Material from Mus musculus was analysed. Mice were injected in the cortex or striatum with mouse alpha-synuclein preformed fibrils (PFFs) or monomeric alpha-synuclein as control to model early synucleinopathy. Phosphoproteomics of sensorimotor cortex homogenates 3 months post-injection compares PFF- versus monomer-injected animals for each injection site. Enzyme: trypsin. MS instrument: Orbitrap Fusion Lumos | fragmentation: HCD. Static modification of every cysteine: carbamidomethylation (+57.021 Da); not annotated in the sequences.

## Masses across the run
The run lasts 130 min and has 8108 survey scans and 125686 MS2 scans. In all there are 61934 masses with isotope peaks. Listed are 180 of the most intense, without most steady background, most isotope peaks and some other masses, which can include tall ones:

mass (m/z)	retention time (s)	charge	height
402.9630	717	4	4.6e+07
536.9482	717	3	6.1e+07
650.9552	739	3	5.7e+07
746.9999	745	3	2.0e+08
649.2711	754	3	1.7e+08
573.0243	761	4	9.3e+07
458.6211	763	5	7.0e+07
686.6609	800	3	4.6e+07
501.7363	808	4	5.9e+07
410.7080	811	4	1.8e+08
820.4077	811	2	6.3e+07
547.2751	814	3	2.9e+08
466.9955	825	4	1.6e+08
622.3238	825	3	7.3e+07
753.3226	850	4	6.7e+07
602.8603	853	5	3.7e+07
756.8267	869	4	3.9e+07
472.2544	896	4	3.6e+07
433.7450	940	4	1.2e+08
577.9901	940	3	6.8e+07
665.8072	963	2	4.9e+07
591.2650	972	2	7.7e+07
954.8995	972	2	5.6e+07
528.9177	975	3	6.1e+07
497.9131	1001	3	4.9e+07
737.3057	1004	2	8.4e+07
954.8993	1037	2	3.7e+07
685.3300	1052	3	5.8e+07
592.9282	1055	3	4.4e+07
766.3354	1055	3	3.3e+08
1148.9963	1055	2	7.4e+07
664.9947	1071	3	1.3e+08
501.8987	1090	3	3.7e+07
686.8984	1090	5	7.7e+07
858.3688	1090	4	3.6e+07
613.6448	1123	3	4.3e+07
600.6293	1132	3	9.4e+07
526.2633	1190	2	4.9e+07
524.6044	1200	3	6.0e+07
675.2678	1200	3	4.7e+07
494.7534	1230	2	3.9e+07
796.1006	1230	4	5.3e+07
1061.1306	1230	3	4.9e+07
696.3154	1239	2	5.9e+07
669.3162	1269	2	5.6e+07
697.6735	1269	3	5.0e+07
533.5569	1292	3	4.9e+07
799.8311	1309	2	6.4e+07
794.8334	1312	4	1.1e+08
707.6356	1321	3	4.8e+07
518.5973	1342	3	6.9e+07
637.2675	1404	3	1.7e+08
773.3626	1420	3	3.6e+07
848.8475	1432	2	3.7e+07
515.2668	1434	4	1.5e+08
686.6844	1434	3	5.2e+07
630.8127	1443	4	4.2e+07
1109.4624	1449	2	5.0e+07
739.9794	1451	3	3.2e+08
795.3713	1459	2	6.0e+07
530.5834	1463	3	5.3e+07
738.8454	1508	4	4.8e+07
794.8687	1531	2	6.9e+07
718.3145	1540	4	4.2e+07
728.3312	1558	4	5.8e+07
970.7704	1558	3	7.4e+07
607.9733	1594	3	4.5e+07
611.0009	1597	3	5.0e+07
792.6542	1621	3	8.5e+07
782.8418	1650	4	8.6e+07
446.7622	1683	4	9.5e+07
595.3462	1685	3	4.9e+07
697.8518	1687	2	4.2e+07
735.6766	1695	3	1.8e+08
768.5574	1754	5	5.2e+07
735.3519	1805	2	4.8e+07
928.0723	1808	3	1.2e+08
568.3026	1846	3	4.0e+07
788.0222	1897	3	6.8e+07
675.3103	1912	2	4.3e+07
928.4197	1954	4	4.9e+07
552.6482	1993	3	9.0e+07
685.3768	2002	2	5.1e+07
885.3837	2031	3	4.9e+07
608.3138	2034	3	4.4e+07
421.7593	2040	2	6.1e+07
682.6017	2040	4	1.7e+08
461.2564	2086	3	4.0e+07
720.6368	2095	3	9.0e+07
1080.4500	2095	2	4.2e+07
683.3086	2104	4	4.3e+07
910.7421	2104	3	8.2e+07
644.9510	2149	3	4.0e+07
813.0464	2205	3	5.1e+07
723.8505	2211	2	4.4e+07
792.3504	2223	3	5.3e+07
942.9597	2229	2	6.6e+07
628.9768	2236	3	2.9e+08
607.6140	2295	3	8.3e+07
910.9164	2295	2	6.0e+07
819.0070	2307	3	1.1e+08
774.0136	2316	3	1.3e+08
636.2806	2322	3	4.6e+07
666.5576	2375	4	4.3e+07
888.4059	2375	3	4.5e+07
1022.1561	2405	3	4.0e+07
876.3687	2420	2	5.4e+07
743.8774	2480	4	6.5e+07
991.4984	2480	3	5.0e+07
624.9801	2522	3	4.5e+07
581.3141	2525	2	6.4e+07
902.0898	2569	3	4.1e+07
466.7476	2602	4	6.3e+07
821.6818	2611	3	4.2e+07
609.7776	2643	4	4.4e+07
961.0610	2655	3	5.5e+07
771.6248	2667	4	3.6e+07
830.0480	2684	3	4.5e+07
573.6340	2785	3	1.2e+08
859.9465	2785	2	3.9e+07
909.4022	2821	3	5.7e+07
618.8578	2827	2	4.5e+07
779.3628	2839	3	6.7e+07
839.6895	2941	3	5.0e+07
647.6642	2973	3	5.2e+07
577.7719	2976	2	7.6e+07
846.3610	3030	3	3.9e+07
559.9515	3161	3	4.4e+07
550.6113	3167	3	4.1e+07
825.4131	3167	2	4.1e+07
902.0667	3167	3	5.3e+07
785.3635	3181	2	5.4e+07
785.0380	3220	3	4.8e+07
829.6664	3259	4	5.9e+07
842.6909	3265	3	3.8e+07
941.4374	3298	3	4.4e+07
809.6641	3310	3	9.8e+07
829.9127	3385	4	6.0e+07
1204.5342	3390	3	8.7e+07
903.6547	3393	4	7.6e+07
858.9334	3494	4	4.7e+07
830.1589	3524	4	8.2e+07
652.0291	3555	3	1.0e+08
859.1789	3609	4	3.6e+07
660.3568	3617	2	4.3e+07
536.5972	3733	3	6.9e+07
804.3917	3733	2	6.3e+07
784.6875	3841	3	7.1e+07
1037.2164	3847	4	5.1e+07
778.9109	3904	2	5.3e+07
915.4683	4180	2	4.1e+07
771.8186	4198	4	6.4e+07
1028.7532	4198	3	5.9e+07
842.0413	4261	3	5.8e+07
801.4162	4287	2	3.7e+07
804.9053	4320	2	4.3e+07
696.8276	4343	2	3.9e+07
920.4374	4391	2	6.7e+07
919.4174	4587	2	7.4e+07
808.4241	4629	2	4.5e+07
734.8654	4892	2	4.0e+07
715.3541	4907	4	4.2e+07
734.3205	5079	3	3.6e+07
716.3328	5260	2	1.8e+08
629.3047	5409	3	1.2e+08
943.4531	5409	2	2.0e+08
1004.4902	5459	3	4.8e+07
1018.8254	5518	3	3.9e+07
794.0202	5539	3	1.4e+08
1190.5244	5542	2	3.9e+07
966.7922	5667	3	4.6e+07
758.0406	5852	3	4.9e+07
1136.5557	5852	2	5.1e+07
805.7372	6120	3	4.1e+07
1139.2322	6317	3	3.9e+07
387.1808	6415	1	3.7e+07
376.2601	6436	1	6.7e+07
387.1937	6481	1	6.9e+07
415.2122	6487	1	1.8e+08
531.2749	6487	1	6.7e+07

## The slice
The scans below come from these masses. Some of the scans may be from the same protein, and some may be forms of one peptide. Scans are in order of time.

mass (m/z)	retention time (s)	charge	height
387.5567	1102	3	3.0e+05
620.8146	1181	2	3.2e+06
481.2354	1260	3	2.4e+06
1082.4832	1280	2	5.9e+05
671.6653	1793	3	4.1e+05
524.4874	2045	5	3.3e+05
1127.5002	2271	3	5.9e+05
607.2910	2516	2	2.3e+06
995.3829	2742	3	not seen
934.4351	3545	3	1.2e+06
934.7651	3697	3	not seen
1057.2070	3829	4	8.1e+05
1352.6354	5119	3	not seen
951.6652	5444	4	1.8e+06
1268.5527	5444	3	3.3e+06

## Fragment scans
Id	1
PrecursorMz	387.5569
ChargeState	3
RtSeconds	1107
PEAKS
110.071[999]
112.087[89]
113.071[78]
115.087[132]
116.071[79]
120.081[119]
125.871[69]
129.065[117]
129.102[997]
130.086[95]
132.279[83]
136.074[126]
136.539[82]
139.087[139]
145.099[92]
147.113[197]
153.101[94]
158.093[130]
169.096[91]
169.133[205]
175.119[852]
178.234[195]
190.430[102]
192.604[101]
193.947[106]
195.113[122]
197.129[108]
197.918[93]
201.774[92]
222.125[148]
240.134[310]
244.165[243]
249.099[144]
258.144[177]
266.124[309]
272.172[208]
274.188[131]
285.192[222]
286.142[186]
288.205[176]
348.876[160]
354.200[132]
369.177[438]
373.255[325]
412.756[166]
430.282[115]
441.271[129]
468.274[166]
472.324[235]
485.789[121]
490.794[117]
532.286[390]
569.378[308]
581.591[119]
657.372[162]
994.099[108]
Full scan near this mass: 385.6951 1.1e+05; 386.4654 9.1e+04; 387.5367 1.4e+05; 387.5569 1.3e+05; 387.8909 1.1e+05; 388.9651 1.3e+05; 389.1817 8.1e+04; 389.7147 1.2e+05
What each peak is:
175.119  y1
274.188  y2
373.255  y3
472.324  y4
569.378  y5
285.192  y5(2+)
266.124  b2
158.093  y1-17
249.099  b2-17
240.134  int. PAA
110.071  Imm-H
112.087  Imm-R-17
Top candidate: HQPAASPVVVR (confident)

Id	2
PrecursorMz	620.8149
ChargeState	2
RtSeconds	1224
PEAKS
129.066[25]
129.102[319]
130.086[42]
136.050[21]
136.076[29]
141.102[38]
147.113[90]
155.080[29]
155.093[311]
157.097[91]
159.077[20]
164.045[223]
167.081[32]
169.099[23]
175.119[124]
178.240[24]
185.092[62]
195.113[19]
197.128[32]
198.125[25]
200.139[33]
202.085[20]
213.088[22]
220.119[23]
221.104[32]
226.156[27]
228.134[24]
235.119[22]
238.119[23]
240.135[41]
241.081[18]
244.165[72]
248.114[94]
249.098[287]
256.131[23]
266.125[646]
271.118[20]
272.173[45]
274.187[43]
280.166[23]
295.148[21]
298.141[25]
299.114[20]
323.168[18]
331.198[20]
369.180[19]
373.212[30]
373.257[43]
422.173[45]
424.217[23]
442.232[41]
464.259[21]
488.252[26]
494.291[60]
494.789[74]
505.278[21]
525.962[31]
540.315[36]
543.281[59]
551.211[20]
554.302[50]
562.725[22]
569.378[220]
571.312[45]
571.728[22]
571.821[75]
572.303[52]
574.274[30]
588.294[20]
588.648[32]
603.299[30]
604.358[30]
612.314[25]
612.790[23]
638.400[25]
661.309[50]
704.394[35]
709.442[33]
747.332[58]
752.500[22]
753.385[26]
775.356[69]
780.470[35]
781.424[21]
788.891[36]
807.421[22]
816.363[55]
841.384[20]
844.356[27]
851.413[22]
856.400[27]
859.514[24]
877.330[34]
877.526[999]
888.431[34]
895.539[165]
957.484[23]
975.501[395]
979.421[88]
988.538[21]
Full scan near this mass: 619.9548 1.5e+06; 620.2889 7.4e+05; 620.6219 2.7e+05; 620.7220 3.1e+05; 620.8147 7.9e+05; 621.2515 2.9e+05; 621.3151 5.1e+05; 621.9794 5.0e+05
Compared with scan 1, this peptide measures about 79.97 Da heavier. The peaks in common include that scan's b2, y1, y2, y3 and y5.
What each peak is:
175.119  y1
274.187  y2
373.257  y3
569.378  y5
807.421  y7
975.501  y9
488.252  y9(2+)
266.125  b2
638.400  y6-98
709.442  y7-98
780.470  y8-98
877.526  y9-98
957.484  y9-18
543.281  y10-18(2+)
248.114  b2-18
249.098  b2-17
574.274  b6-98
571.821  p-98(2+)
141.102  int. PA-28
169.099  int. PA
197.128  int. PV
240.135  int. PAA
Top candidate: HQPAAS(+79.97)PVVVR (confident)

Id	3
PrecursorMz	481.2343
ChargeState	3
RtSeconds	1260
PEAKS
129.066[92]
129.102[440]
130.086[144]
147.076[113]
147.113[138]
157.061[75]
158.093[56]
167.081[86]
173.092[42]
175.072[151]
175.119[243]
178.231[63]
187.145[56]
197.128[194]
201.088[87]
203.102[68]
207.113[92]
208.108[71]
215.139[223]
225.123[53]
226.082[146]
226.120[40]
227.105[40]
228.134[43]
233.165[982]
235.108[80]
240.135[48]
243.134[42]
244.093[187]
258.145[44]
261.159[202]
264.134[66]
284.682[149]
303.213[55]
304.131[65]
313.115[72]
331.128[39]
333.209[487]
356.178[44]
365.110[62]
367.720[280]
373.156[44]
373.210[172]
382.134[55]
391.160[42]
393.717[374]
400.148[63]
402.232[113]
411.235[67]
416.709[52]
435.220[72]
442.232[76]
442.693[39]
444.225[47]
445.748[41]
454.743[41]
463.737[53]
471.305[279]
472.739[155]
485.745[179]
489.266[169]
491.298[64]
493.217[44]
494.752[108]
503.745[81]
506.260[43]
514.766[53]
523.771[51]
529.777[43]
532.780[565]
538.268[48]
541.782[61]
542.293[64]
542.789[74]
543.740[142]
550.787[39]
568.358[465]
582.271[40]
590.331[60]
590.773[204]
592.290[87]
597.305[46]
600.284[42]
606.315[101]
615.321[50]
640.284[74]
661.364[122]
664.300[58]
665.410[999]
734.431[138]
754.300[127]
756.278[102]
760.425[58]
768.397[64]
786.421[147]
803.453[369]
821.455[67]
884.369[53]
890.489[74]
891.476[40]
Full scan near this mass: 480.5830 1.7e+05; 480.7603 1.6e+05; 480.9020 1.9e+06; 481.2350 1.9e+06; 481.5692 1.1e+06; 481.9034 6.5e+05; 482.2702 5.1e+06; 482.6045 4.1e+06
What each peak is:
147.113  y1
373.210  y3
756.278  y6
884.369  y7
442.693  y7(2+)
493.217  y8(2+)
543.740  y9(2+)
600.284  y10(2+)
243.134  b2
129.102  y1-18
130.086  y1-17
258.145  y2-18
356.178  y3-17
442.232  y4-98
444.225  y8-98(2+)
494.752  y9-98(2+)
225.123  b2-18
215.139  a2
Top candidate: ELITTKDTS(+79.97)PEK (leaning); else ELITTKDT(+79.97)SPEK (doubtful)

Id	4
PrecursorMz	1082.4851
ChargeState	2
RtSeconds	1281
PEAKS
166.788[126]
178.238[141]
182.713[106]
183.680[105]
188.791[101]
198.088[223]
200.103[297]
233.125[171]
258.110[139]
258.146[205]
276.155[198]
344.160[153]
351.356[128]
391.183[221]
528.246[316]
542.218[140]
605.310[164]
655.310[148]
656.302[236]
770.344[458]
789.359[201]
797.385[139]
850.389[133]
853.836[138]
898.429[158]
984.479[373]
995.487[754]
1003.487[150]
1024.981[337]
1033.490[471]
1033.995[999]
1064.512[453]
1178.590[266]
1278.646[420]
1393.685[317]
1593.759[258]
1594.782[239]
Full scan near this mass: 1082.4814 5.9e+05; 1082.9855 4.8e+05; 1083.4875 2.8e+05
What each peak is:
276.155  y2
391.183  y3
528.246  y4
656.302  y5
770.344  y6
898.429  y7
995.487  y8
344.160  b4
258.146  y2-18
1064.512  y9-98
1278.646  y11-98
1393.685  y12-98
1593.759  y14-98
797.385  y14-98(2+)
198.088  b3-18
542.218  b6-18
655.310  b7-18
984.479  b10-18
1033.490  p-98(2+)
200.103  int. AQ
258.110  int. QE
1033.995  p-98(2+) 13C
Top candidate: GSAQESLDTIS(+79.97)PKNQHDEK (confident)

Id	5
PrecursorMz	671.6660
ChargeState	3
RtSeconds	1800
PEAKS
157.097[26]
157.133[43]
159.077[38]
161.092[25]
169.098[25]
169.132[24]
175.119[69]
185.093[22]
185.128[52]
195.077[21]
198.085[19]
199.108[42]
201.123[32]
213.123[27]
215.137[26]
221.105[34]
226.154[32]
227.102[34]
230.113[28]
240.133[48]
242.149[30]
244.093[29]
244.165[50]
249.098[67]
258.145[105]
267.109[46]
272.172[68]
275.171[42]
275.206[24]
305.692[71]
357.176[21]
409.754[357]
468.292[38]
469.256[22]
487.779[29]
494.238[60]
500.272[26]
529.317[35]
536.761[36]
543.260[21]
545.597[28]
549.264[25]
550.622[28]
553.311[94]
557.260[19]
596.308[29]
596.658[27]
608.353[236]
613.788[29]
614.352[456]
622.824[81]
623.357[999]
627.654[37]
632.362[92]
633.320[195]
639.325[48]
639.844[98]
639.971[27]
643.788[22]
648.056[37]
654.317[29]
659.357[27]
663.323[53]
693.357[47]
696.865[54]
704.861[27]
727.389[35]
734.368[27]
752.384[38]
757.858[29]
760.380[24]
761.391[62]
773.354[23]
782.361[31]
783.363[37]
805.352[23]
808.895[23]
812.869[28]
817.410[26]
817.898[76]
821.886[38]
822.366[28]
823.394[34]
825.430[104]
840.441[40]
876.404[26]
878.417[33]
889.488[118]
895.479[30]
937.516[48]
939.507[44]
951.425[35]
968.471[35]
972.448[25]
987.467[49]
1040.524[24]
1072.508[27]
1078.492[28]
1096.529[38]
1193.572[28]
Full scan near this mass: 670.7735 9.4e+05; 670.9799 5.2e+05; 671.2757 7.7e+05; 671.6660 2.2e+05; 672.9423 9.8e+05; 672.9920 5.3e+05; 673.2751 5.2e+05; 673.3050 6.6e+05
What each peak is:
275.171  y2
734.368  y6
968.471  y8
1096.529  y9
757.858  y13(2+)
821.886  y14(2+)
878.417  y15(2+)
159.077  b2
258.145  b3
812.869  y14-18(2+)
240.133  b3-18
Top candidate: TGVIQTSTEQSFSKEDQK (fairly confident)

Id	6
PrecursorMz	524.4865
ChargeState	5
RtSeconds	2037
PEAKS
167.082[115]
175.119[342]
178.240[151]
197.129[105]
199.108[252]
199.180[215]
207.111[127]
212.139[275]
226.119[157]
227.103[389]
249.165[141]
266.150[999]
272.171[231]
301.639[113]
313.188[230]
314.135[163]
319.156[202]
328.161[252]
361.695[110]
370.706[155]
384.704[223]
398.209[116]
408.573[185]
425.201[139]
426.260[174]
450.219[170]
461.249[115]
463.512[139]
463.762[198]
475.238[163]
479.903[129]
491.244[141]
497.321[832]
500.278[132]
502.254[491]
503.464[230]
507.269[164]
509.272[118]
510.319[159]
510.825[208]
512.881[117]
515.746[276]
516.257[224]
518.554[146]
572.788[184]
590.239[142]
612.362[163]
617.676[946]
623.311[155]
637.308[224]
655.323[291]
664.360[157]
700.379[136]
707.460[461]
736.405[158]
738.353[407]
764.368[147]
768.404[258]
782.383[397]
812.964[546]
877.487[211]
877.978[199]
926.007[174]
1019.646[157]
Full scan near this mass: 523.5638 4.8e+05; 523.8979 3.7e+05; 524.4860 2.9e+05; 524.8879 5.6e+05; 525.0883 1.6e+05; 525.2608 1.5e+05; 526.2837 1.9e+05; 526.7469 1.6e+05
What each peak is:
175.119  y1
272.171  y2
497.321  y4
249.165  y4(2+)
707.460  y6
1019.646  y9
510.319  y9(2+)
812.964  y14(2+)
877.487  y15(2+)
926.007  y16(2+)
617.676  y16(3+)
655.323  b7
328.161  b7(2+)
768.404  b8
384.704  b8(2+)
226.119  b3-17
637.308  b7-18
319.156  b7-18(2+)
313.188  int. KPS
314.135  int. PES
Top candidate: KGGHSSTLPESFENKPSKPIPKPR (fairly confident)

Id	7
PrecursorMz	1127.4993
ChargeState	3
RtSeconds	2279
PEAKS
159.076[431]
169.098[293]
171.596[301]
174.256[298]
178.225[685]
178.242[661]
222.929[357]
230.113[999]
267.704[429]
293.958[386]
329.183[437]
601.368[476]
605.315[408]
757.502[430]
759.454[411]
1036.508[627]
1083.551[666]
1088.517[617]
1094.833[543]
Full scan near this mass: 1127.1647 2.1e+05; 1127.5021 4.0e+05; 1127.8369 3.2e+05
What each peak is:
601.368  y5
159.076  b2
230.113  b3
329.183  b4
1036.508  b10
Top candidate: SAAVLEEHAQEDTAQETHLSS(+79.97)PAES(+79.97)PQKTK selected as M+1 (doubtful); else SAAVLEEHAQEDTAQETHLS(+79.97)SPAES(+79.97)PQKTK selected as M+1 (doubtful); else SAAVLEEHAQEDTAQETHLS(+79.97)S(+79.97)PAESPQKTK selected as M+1 (doubtful); else SAAVLEEHAQEDTAQET(+79.97)HLSSPAES(+79.97)PQKTK selected as M+1 (doubtful)

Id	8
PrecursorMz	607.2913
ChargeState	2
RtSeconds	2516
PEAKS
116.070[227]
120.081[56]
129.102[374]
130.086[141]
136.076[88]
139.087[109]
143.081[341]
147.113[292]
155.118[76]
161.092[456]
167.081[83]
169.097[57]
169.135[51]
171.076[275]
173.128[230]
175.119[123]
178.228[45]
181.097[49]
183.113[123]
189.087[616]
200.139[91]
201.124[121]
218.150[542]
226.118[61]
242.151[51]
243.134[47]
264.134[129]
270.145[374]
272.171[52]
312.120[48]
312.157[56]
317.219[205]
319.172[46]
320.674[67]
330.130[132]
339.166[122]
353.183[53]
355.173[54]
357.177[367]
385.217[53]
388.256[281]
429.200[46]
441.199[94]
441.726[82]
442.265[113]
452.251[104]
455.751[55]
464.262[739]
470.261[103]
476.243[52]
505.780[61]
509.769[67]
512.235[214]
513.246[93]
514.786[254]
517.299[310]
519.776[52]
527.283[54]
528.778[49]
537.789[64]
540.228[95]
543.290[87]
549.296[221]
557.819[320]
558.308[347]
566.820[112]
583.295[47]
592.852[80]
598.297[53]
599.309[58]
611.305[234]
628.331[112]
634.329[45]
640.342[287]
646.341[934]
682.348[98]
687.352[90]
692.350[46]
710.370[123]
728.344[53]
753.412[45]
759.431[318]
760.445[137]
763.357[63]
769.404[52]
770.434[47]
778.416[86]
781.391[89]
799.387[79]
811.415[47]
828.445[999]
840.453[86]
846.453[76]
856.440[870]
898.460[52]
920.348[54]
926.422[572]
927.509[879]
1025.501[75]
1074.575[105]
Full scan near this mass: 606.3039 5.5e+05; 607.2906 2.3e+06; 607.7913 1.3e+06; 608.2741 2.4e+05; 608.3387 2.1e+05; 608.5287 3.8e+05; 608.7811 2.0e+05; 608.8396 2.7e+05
What each peak is:
147.113  y1
218.150  y2
317.219  y3
388.256  y4
517.299  y5
646.341  y6
759.431  y7
926.422  y8
1025.501  y9
513.246  y9(2+)
189.087  b2
129.102  y1-18
130.086  y1-17
200.139  y2-18
201.124  y2-17
628.331  y6-18
828.445  y8-98
927.509  y9-98
464.262  y9-98(2+)
514.786  y10-98(2+)
171.076  b2-18
270.145  b3-18
357.177  b4-98
470.261  b5-98
599.309  b6-98
728.344  b7-98
799.387  b8-98
898.460  b9-98
161.092  a2
558.308  p-98(2+)
242.151  int. AVA
243.134  int. IE
312.120  int. EEA-18
330.130  int. EEA
429.200  int. EEAV
Top candidate: STVS(+79.97)IEEAVAK (confident)

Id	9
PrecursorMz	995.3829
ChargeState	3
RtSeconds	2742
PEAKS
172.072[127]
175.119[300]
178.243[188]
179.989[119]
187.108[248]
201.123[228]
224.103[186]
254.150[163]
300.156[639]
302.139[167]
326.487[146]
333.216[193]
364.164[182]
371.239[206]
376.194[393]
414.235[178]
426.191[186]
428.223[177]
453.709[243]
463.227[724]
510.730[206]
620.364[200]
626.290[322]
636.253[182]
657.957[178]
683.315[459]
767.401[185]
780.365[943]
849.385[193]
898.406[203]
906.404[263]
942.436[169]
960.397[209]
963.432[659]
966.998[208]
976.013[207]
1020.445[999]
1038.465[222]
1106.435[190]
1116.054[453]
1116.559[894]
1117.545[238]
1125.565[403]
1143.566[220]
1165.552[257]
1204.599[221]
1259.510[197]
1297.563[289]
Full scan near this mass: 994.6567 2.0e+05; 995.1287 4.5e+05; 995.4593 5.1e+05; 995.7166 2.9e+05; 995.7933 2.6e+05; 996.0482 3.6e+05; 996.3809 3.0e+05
What each peak is:
175.119  y1
376.194  y4
463.227  y5
626.290  y6
683.315  y7
780.365  y8
172.072  b3
849.385  y9-98
906.404  y10-98
453.709  y10-98(2+)
963.432  y11-98
1020.445  y12-98
510.730  y12-98(2+)
1297.563  y15-98
Top candidate: GGGGYGGSGDGYNGFGNDGGYGGGS(+79.97)PGYSGGSR (fairly confident)

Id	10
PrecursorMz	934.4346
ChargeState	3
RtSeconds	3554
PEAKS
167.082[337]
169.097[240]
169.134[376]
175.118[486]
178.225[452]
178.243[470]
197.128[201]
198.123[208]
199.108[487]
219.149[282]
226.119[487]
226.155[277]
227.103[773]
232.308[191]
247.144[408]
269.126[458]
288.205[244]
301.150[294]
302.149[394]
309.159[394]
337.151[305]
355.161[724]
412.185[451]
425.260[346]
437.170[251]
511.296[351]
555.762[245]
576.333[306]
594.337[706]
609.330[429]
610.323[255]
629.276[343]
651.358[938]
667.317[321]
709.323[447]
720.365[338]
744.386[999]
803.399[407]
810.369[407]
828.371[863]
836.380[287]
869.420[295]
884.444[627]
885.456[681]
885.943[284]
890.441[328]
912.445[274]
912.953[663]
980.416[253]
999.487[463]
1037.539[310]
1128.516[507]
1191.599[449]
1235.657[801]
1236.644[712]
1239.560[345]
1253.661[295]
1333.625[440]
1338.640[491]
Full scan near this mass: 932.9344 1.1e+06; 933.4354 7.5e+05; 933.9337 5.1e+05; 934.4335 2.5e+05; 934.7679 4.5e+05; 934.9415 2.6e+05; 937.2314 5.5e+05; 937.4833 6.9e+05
What each peak is:
175.118  y1
425.260  y3
651.358  y5
1333.625  y11
667.317  y11(2+)
197.128  b2
828.371  b9
1235.657  y11-98
810.369  b9-18
169.134  a2
302.149  int. PGF
355.161  int. PAEG
412.185  int. PEGQ
Top candidate: VPAEGSEGTPEGQAGTPGFLTS(+79.97)PELHR (fairly confident); else VPAEGSEGTPEGQAGTPGFLT(+79.97)SPELHR (doubtful)

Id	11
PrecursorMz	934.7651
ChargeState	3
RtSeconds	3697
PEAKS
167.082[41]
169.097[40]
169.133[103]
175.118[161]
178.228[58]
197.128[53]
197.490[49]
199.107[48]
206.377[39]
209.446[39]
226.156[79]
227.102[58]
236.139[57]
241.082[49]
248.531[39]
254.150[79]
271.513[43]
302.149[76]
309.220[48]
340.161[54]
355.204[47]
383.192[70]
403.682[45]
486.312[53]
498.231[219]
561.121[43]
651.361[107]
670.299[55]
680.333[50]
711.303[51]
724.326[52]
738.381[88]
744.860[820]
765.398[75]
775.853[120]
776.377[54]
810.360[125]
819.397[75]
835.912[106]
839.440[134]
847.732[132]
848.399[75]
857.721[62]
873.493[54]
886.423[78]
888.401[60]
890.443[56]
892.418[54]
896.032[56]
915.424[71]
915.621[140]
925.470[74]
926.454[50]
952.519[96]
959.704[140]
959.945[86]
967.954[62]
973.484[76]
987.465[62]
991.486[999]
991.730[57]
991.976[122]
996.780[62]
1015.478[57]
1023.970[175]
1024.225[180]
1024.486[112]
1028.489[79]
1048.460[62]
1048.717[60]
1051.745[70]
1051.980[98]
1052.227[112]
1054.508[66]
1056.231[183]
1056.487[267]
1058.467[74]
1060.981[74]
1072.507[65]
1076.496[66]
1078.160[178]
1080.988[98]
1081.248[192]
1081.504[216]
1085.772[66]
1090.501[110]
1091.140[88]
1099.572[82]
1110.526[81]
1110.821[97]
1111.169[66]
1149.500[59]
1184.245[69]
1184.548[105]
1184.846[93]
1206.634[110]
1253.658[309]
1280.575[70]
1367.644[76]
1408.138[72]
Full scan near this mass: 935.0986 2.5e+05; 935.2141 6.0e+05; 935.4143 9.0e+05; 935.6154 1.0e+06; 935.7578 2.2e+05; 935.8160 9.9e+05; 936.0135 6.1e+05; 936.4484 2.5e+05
What each peak is:
175.118  y1
651.361  y5
738.381  y6
839.440  y7
952.519  y8
1099.572  y9
1253.658  y11
987.465  y18(2+)
197.128  b2
670.299  b7
810.360  b9-18
169.133  a2
Top candidate: VPAEGSEGTPEGQAGT(+79.97)PGFLTSPELHR selected as M+1 (leaning); else VPAEGSEGT(+79.97)PEGQAGTPGFLTSPELHR selected as M+1 (doubtful)

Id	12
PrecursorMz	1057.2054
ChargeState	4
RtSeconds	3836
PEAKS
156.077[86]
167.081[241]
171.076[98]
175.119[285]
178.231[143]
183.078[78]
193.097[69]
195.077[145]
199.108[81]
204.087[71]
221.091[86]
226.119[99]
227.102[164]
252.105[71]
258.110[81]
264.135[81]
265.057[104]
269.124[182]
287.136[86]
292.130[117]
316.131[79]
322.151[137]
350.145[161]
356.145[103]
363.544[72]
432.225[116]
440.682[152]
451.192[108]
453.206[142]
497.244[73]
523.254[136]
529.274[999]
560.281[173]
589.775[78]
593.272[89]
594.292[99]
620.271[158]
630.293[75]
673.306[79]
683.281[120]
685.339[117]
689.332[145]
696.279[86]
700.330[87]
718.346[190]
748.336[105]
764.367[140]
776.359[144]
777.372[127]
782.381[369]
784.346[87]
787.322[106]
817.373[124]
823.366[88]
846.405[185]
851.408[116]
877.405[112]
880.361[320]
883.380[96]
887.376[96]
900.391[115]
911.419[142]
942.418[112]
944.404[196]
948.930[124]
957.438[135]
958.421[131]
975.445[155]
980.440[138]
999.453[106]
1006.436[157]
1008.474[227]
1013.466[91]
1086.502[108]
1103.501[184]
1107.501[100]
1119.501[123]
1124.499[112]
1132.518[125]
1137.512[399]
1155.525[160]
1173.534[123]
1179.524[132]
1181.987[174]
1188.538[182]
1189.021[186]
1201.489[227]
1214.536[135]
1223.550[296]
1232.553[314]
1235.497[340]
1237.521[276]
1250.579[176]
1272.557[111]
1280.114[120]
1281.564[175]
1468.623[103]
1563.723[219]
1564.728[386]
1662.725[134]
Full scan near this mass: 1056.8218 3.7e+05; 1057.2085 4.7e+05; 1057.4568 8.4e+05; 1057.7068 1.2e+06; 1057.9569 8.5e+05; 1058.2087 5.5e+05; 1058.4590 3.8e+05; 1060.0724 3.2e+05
What each peak is:
175.119  y1
432.225  y3
529.274  y4
696.279  y5
880.361  y7
440.682  y7(2+)
1235.497  y10
1137.512  y30(3+)
1281.564  y34(3+)
287.136  b3
944.404  b9
1201.489  b12
685.339  y6-98
782.381  y7-98
911.419  y8-98
1250.579  y11-98
1563.723  y14-98
1132.518  y20-98(2+)
1272.557  y22-17(2+)
269.124  b3-18
453.206  b5-98
718.346  b8-98
846.405  b9-98
975.445  b10-98
1103.501  b12-98
258.110  int. EAG
292.130  int. AGY
322.151  int. HPS
350.145  int. PDH
356.145  int. PEE
451.192  int. TPDH
523.254  int. PPAQE
594.292  int. PPAQEA
1564.728  y14-98 13C
Top candidate: ASQPS(+79.97)PPAQEAGYSTLAQSYTPDHPSELPEEPSS(+79.97)PQER (leaning); else AS(+79.97)QPSPPAQEAGYSTLAQSYTPDHPSELPEEPSS(+79.97)PQER (doubtful); else ASQPS(+79.97)PPAQEAGYSTLAQSYTPDHPSELPEEPS(+79.97)SPQER (doubtful)

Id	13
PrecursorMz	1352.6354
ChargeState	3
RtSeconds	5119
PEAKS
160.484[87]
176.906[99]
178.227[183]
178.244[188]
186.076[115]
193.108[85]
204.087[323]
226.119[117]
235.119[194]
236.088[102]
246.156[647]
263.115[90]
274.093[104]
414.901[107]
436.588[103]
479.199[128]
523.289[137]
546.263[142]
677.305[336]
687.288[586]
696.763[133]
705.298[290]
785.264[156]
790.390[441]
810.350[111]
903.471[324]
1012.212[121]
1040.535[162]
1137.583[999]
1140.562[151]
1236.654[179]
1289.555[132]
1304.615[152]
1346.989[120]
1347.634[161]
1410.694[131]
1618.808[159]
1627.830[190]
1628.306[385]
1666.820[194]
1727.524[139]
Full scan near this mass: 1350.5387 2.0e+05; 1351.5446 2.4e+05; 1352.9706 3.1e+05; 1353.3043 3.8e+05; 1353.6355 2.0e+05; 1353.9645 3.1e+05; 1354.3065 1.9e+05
What each peak is:
246.156  y2
546.263  y5
677.305  y6
790.390  y7
903.471  y8
1040.535  y9
1137.583  y10
1236.654  y11
1618.808  y31-17(2+)
705.298  b7-98
785.264  b7-18
226.119  int. PQ
235.119  int. PH
523.289  int. PPQLS
Top candidate: EPSGNHT(+79.97)PPQLSPSLSQSTYTTGGSLDVPHIIMQGDAR (tentative); else EPS(+79.97)GNHTPPQLSPSLSQSTYTTGGSLDVPHIIMQGDAR (doubtful)

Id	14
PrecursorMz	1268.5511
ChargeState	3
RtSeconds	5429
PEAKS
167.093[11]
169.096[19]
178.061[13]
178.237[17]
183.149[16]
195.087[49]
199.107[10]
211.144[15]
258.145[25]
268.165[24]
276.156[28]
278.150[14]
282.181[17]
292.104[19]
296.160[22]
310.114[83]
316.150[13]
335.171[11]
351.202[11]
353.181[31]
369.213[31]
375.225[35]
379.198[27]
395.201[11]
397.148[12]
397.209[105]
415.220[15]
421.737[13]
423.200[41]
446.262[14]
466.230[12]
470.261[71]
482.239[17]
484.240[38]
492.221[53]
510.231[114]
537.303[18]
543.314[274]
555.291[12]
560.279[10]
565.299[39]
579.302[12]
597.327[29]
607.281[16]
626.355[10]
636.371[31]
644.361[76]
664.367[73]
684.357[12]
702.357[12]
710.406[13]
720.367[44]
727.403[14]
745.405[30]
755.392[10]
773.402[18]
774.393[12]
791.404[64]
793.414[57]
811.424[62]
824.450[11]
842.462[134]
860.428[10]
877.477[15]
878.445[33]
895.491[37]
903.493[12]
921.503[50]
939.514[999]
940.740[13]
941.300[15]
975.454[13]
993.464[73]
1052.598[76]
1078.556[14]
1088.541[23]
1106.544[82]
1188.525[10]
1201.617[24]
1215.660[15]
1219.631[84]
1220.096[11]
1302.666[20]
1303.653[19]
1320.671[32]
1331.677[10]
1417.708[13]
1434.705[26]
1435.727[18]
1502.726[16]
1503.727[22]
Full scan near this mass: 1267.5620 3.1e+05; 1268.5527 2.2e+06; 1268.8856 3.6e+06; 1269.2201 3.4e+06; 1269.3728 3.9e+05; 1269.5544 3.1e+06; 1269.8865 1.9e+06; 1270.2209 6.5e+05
What each peak is:
276.156  y2
375.225  y3
446.262  y4
543.314  y5
644.361  y6
745.405  y7
842.462  y8
421.737  y8(2+)
939.514  y9
470.261  y9(2+)
1052.598  y10
1215.660  y11
1502.726  y14
195.087  b2
310.114  b3
423.200  b4
510.231  b5
607.281  b6
720.367  b7
791.404  b8
878.445  b9
993.464  b10
1106.544  b11
1219.631  b12
1320.671  b13
258.145  y2-18
626.355  y6-18
727.403  y7-18
824.450  y8-18
921.503  y9-18
292.104  b3-18
492.221  b5-18
702.357  b7-18
773.402  b8-18
860.428  b9-18
975.454  b10-18
1088.541  b11-18
1201.617  b12-18
1302.666  b13-18
1417.708  b14-17
167.093  a2
395.201  a4
482.239  a5
1078.556  a11
169.096  int. PA
183.149  int. PL-28
199.107  int. PT
211.144  int. PL
268.165  int. PAV
278.150  int. PPT-18
282.181  int. PLA
296.160  int. PPT
316.150  int. DLS
369.213  int. SPLA
397.209  int. PPTT
484.240  int. PLASD
565.299  int. PPTTPA
597.327  int. PLASDI
1503.727  y14 13C
Top candidate: GHDLSPLASDILTNTS(+79.97)GS(+79.97)MDEGDDYLPPTTPAVEK (tentative); else GHDLSPLASDILTNT(+79.97)SGS(+79.97)MDEGDDYLPPTTPAVEK (doubtful); else GHDLSPLASDILTNT(+79.97)S(+79.97)GSMDEGDDYLPPTTPAVEK (doubtful)

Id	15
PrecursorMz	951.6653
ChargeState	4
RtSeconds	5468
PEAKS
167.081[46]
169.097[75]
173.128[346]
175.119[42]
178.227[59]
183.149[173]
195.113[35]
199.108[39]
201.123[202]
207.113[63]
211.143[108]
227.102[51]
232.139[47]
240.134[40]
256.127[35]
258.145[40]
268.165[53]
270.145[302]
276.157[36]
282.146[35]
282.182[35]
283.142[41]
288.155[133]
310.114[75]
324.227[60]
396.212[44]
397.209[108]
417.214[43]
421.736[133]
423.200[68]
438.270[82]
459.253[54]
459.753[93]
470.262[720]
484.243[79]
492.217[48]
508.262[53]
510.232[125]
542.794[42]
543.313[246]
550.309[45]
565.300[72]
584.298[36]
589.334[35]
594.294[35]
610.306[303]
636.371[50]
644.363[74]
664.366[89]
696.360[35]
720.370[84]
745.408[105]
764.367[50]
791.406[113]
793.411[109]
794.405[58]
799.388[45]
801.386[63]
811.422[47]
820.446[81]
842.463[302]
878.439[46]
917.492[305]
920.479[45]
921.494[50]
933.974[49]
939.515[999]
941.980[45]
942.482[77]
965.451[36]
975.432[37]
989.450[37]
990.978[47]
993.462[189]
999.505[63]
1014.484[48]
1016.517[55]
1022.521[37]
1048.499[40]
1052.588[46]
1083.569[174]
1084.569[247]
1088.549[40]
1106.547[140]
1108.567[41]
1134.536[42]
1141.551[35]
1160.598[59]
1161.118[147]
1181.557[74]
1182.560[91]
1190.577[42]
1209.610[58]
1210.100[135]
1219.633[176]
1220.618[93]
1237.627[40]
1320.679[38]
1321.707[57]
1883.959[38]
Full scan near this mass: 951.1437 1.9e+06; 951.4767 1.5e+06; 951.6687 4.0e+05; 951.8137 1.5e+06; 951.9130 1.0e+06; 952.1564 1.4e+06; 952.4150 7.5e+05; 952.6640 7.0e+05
What each peak is:
276.157  y2
543.313  y5
644.363  y6
745.408  y7
842.463  y8
421.736  y8(2+)
939.515  y9
470.262  y9(2+)
1052.588  y10
310.114  b3
423.200  b4
510.232  b5
720.370  b7
791.406  b8
396.212  b8(2+)
878.439  b9
993.462  b10
1106.547  b11
1219.633  b12
1320.679  b13
258.145  y2-18
492.217  b5-18
1088.549  b11-18
268.165  int. PAV
270.145  int. TPA
282.182  int. PLA
397.209  int. PPTT
484.243  int. PLASD
565.300  int. PPTTPA
Top candidate: GHDLSPLASDILTNTS(+79.97)GS(+79.97)MDEGDDYLPPTTPAVEK (doubtful); else GHDLSPLASDILTNT(+79.97)SGS(+79.97)MDEGDDYLPPTTPAVEK (doubtful); else GHDLSPLASDILTNT(+79.97)S(+79.97)GSMDEGDDYLPPTTPAVEK (doubtful); else GHDLSPLASDILTNTS(+79.97)GSMDEGDDY(+79.97)LPPTTPAVEK (doubtful)

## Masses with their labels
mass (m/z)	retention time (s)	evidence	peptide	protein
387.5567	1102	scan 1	HQPAASPVVVR	Mobp
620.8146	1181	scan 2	HQPAAS(+79.97)PVVVR	Mobp
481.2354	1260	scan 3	ELITTKDTS(+79.97)PEK (site uncertain)	Map2
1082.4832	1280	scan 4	GSAQESLDTIS(+79.97)PKNQHDEK	Map2
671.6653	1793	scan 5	TGVIQTSTEQSFSKEDQK	Map2
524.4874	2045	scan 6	KGGHSSTLPESFENKPSKPIPKPR	Anks1b
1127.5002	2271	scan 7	SAAVLEEHAQEDTAQETHLSS(+79.97)PAES(+79.97)PQKTK selected as M+1 (only a guess)	Anks1b, if the peptide is right
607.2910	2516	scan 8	STVS(+79.97)IEEAVAK	Map2
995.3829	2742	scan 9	GGGGYGGSGDGYNGFGNDGGYGGGS(+79.97)PGYSGGSR	a variant or close relative of Hnrnpa1
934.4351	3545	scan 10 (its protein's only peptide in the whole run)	VPAEGSEGTPEGQAGTPGFLTS(+79.97)PELHR (site uncertain)	Epg5 (rests on one peptide)
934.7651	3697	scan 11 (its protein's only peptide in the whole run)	VPAEGSEGTPEGQAGT(+79.97)PGFLTSPELHR selected as M+1 (site uncertain)	Epg5 (rests on one peptide)
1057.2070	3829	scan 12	ASQPS(+79.97)PPAQEAGYSTLAQSYTPDHPSELPEEPSS(+79.97)PQER (site uncertain)	Map2
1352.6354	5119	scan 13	EPSGNHT(+79.97)PPQLSPSLSQSTYTTGGSLDVPHIIMQGDAR (uncertain)	Anks1b, if the peptide is right
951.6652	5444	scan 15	GHDLSPLASDILTNTS(+79.97)GS(+79.97)MDEGDDYLPPTTPAVEK (only a guess)	Map2, if the peptide is right
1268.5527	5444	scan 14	GHDLSPLASDILTNTS(+79.97)GS(+79.97)MDEGDDYLPPTTPAVEK (site uncertain)	Map2

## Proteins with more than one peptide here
- Scans 3, 4, 5, 8, 12 and 14: 6 peptides of Microtubule-associated protein 2 (Map2, P20357). These scans cover residues 444-454, 466-483, 598-616, 622-659, 722-756 and 1005-1016 of its 1828 residues. Scan 15 may belong here too.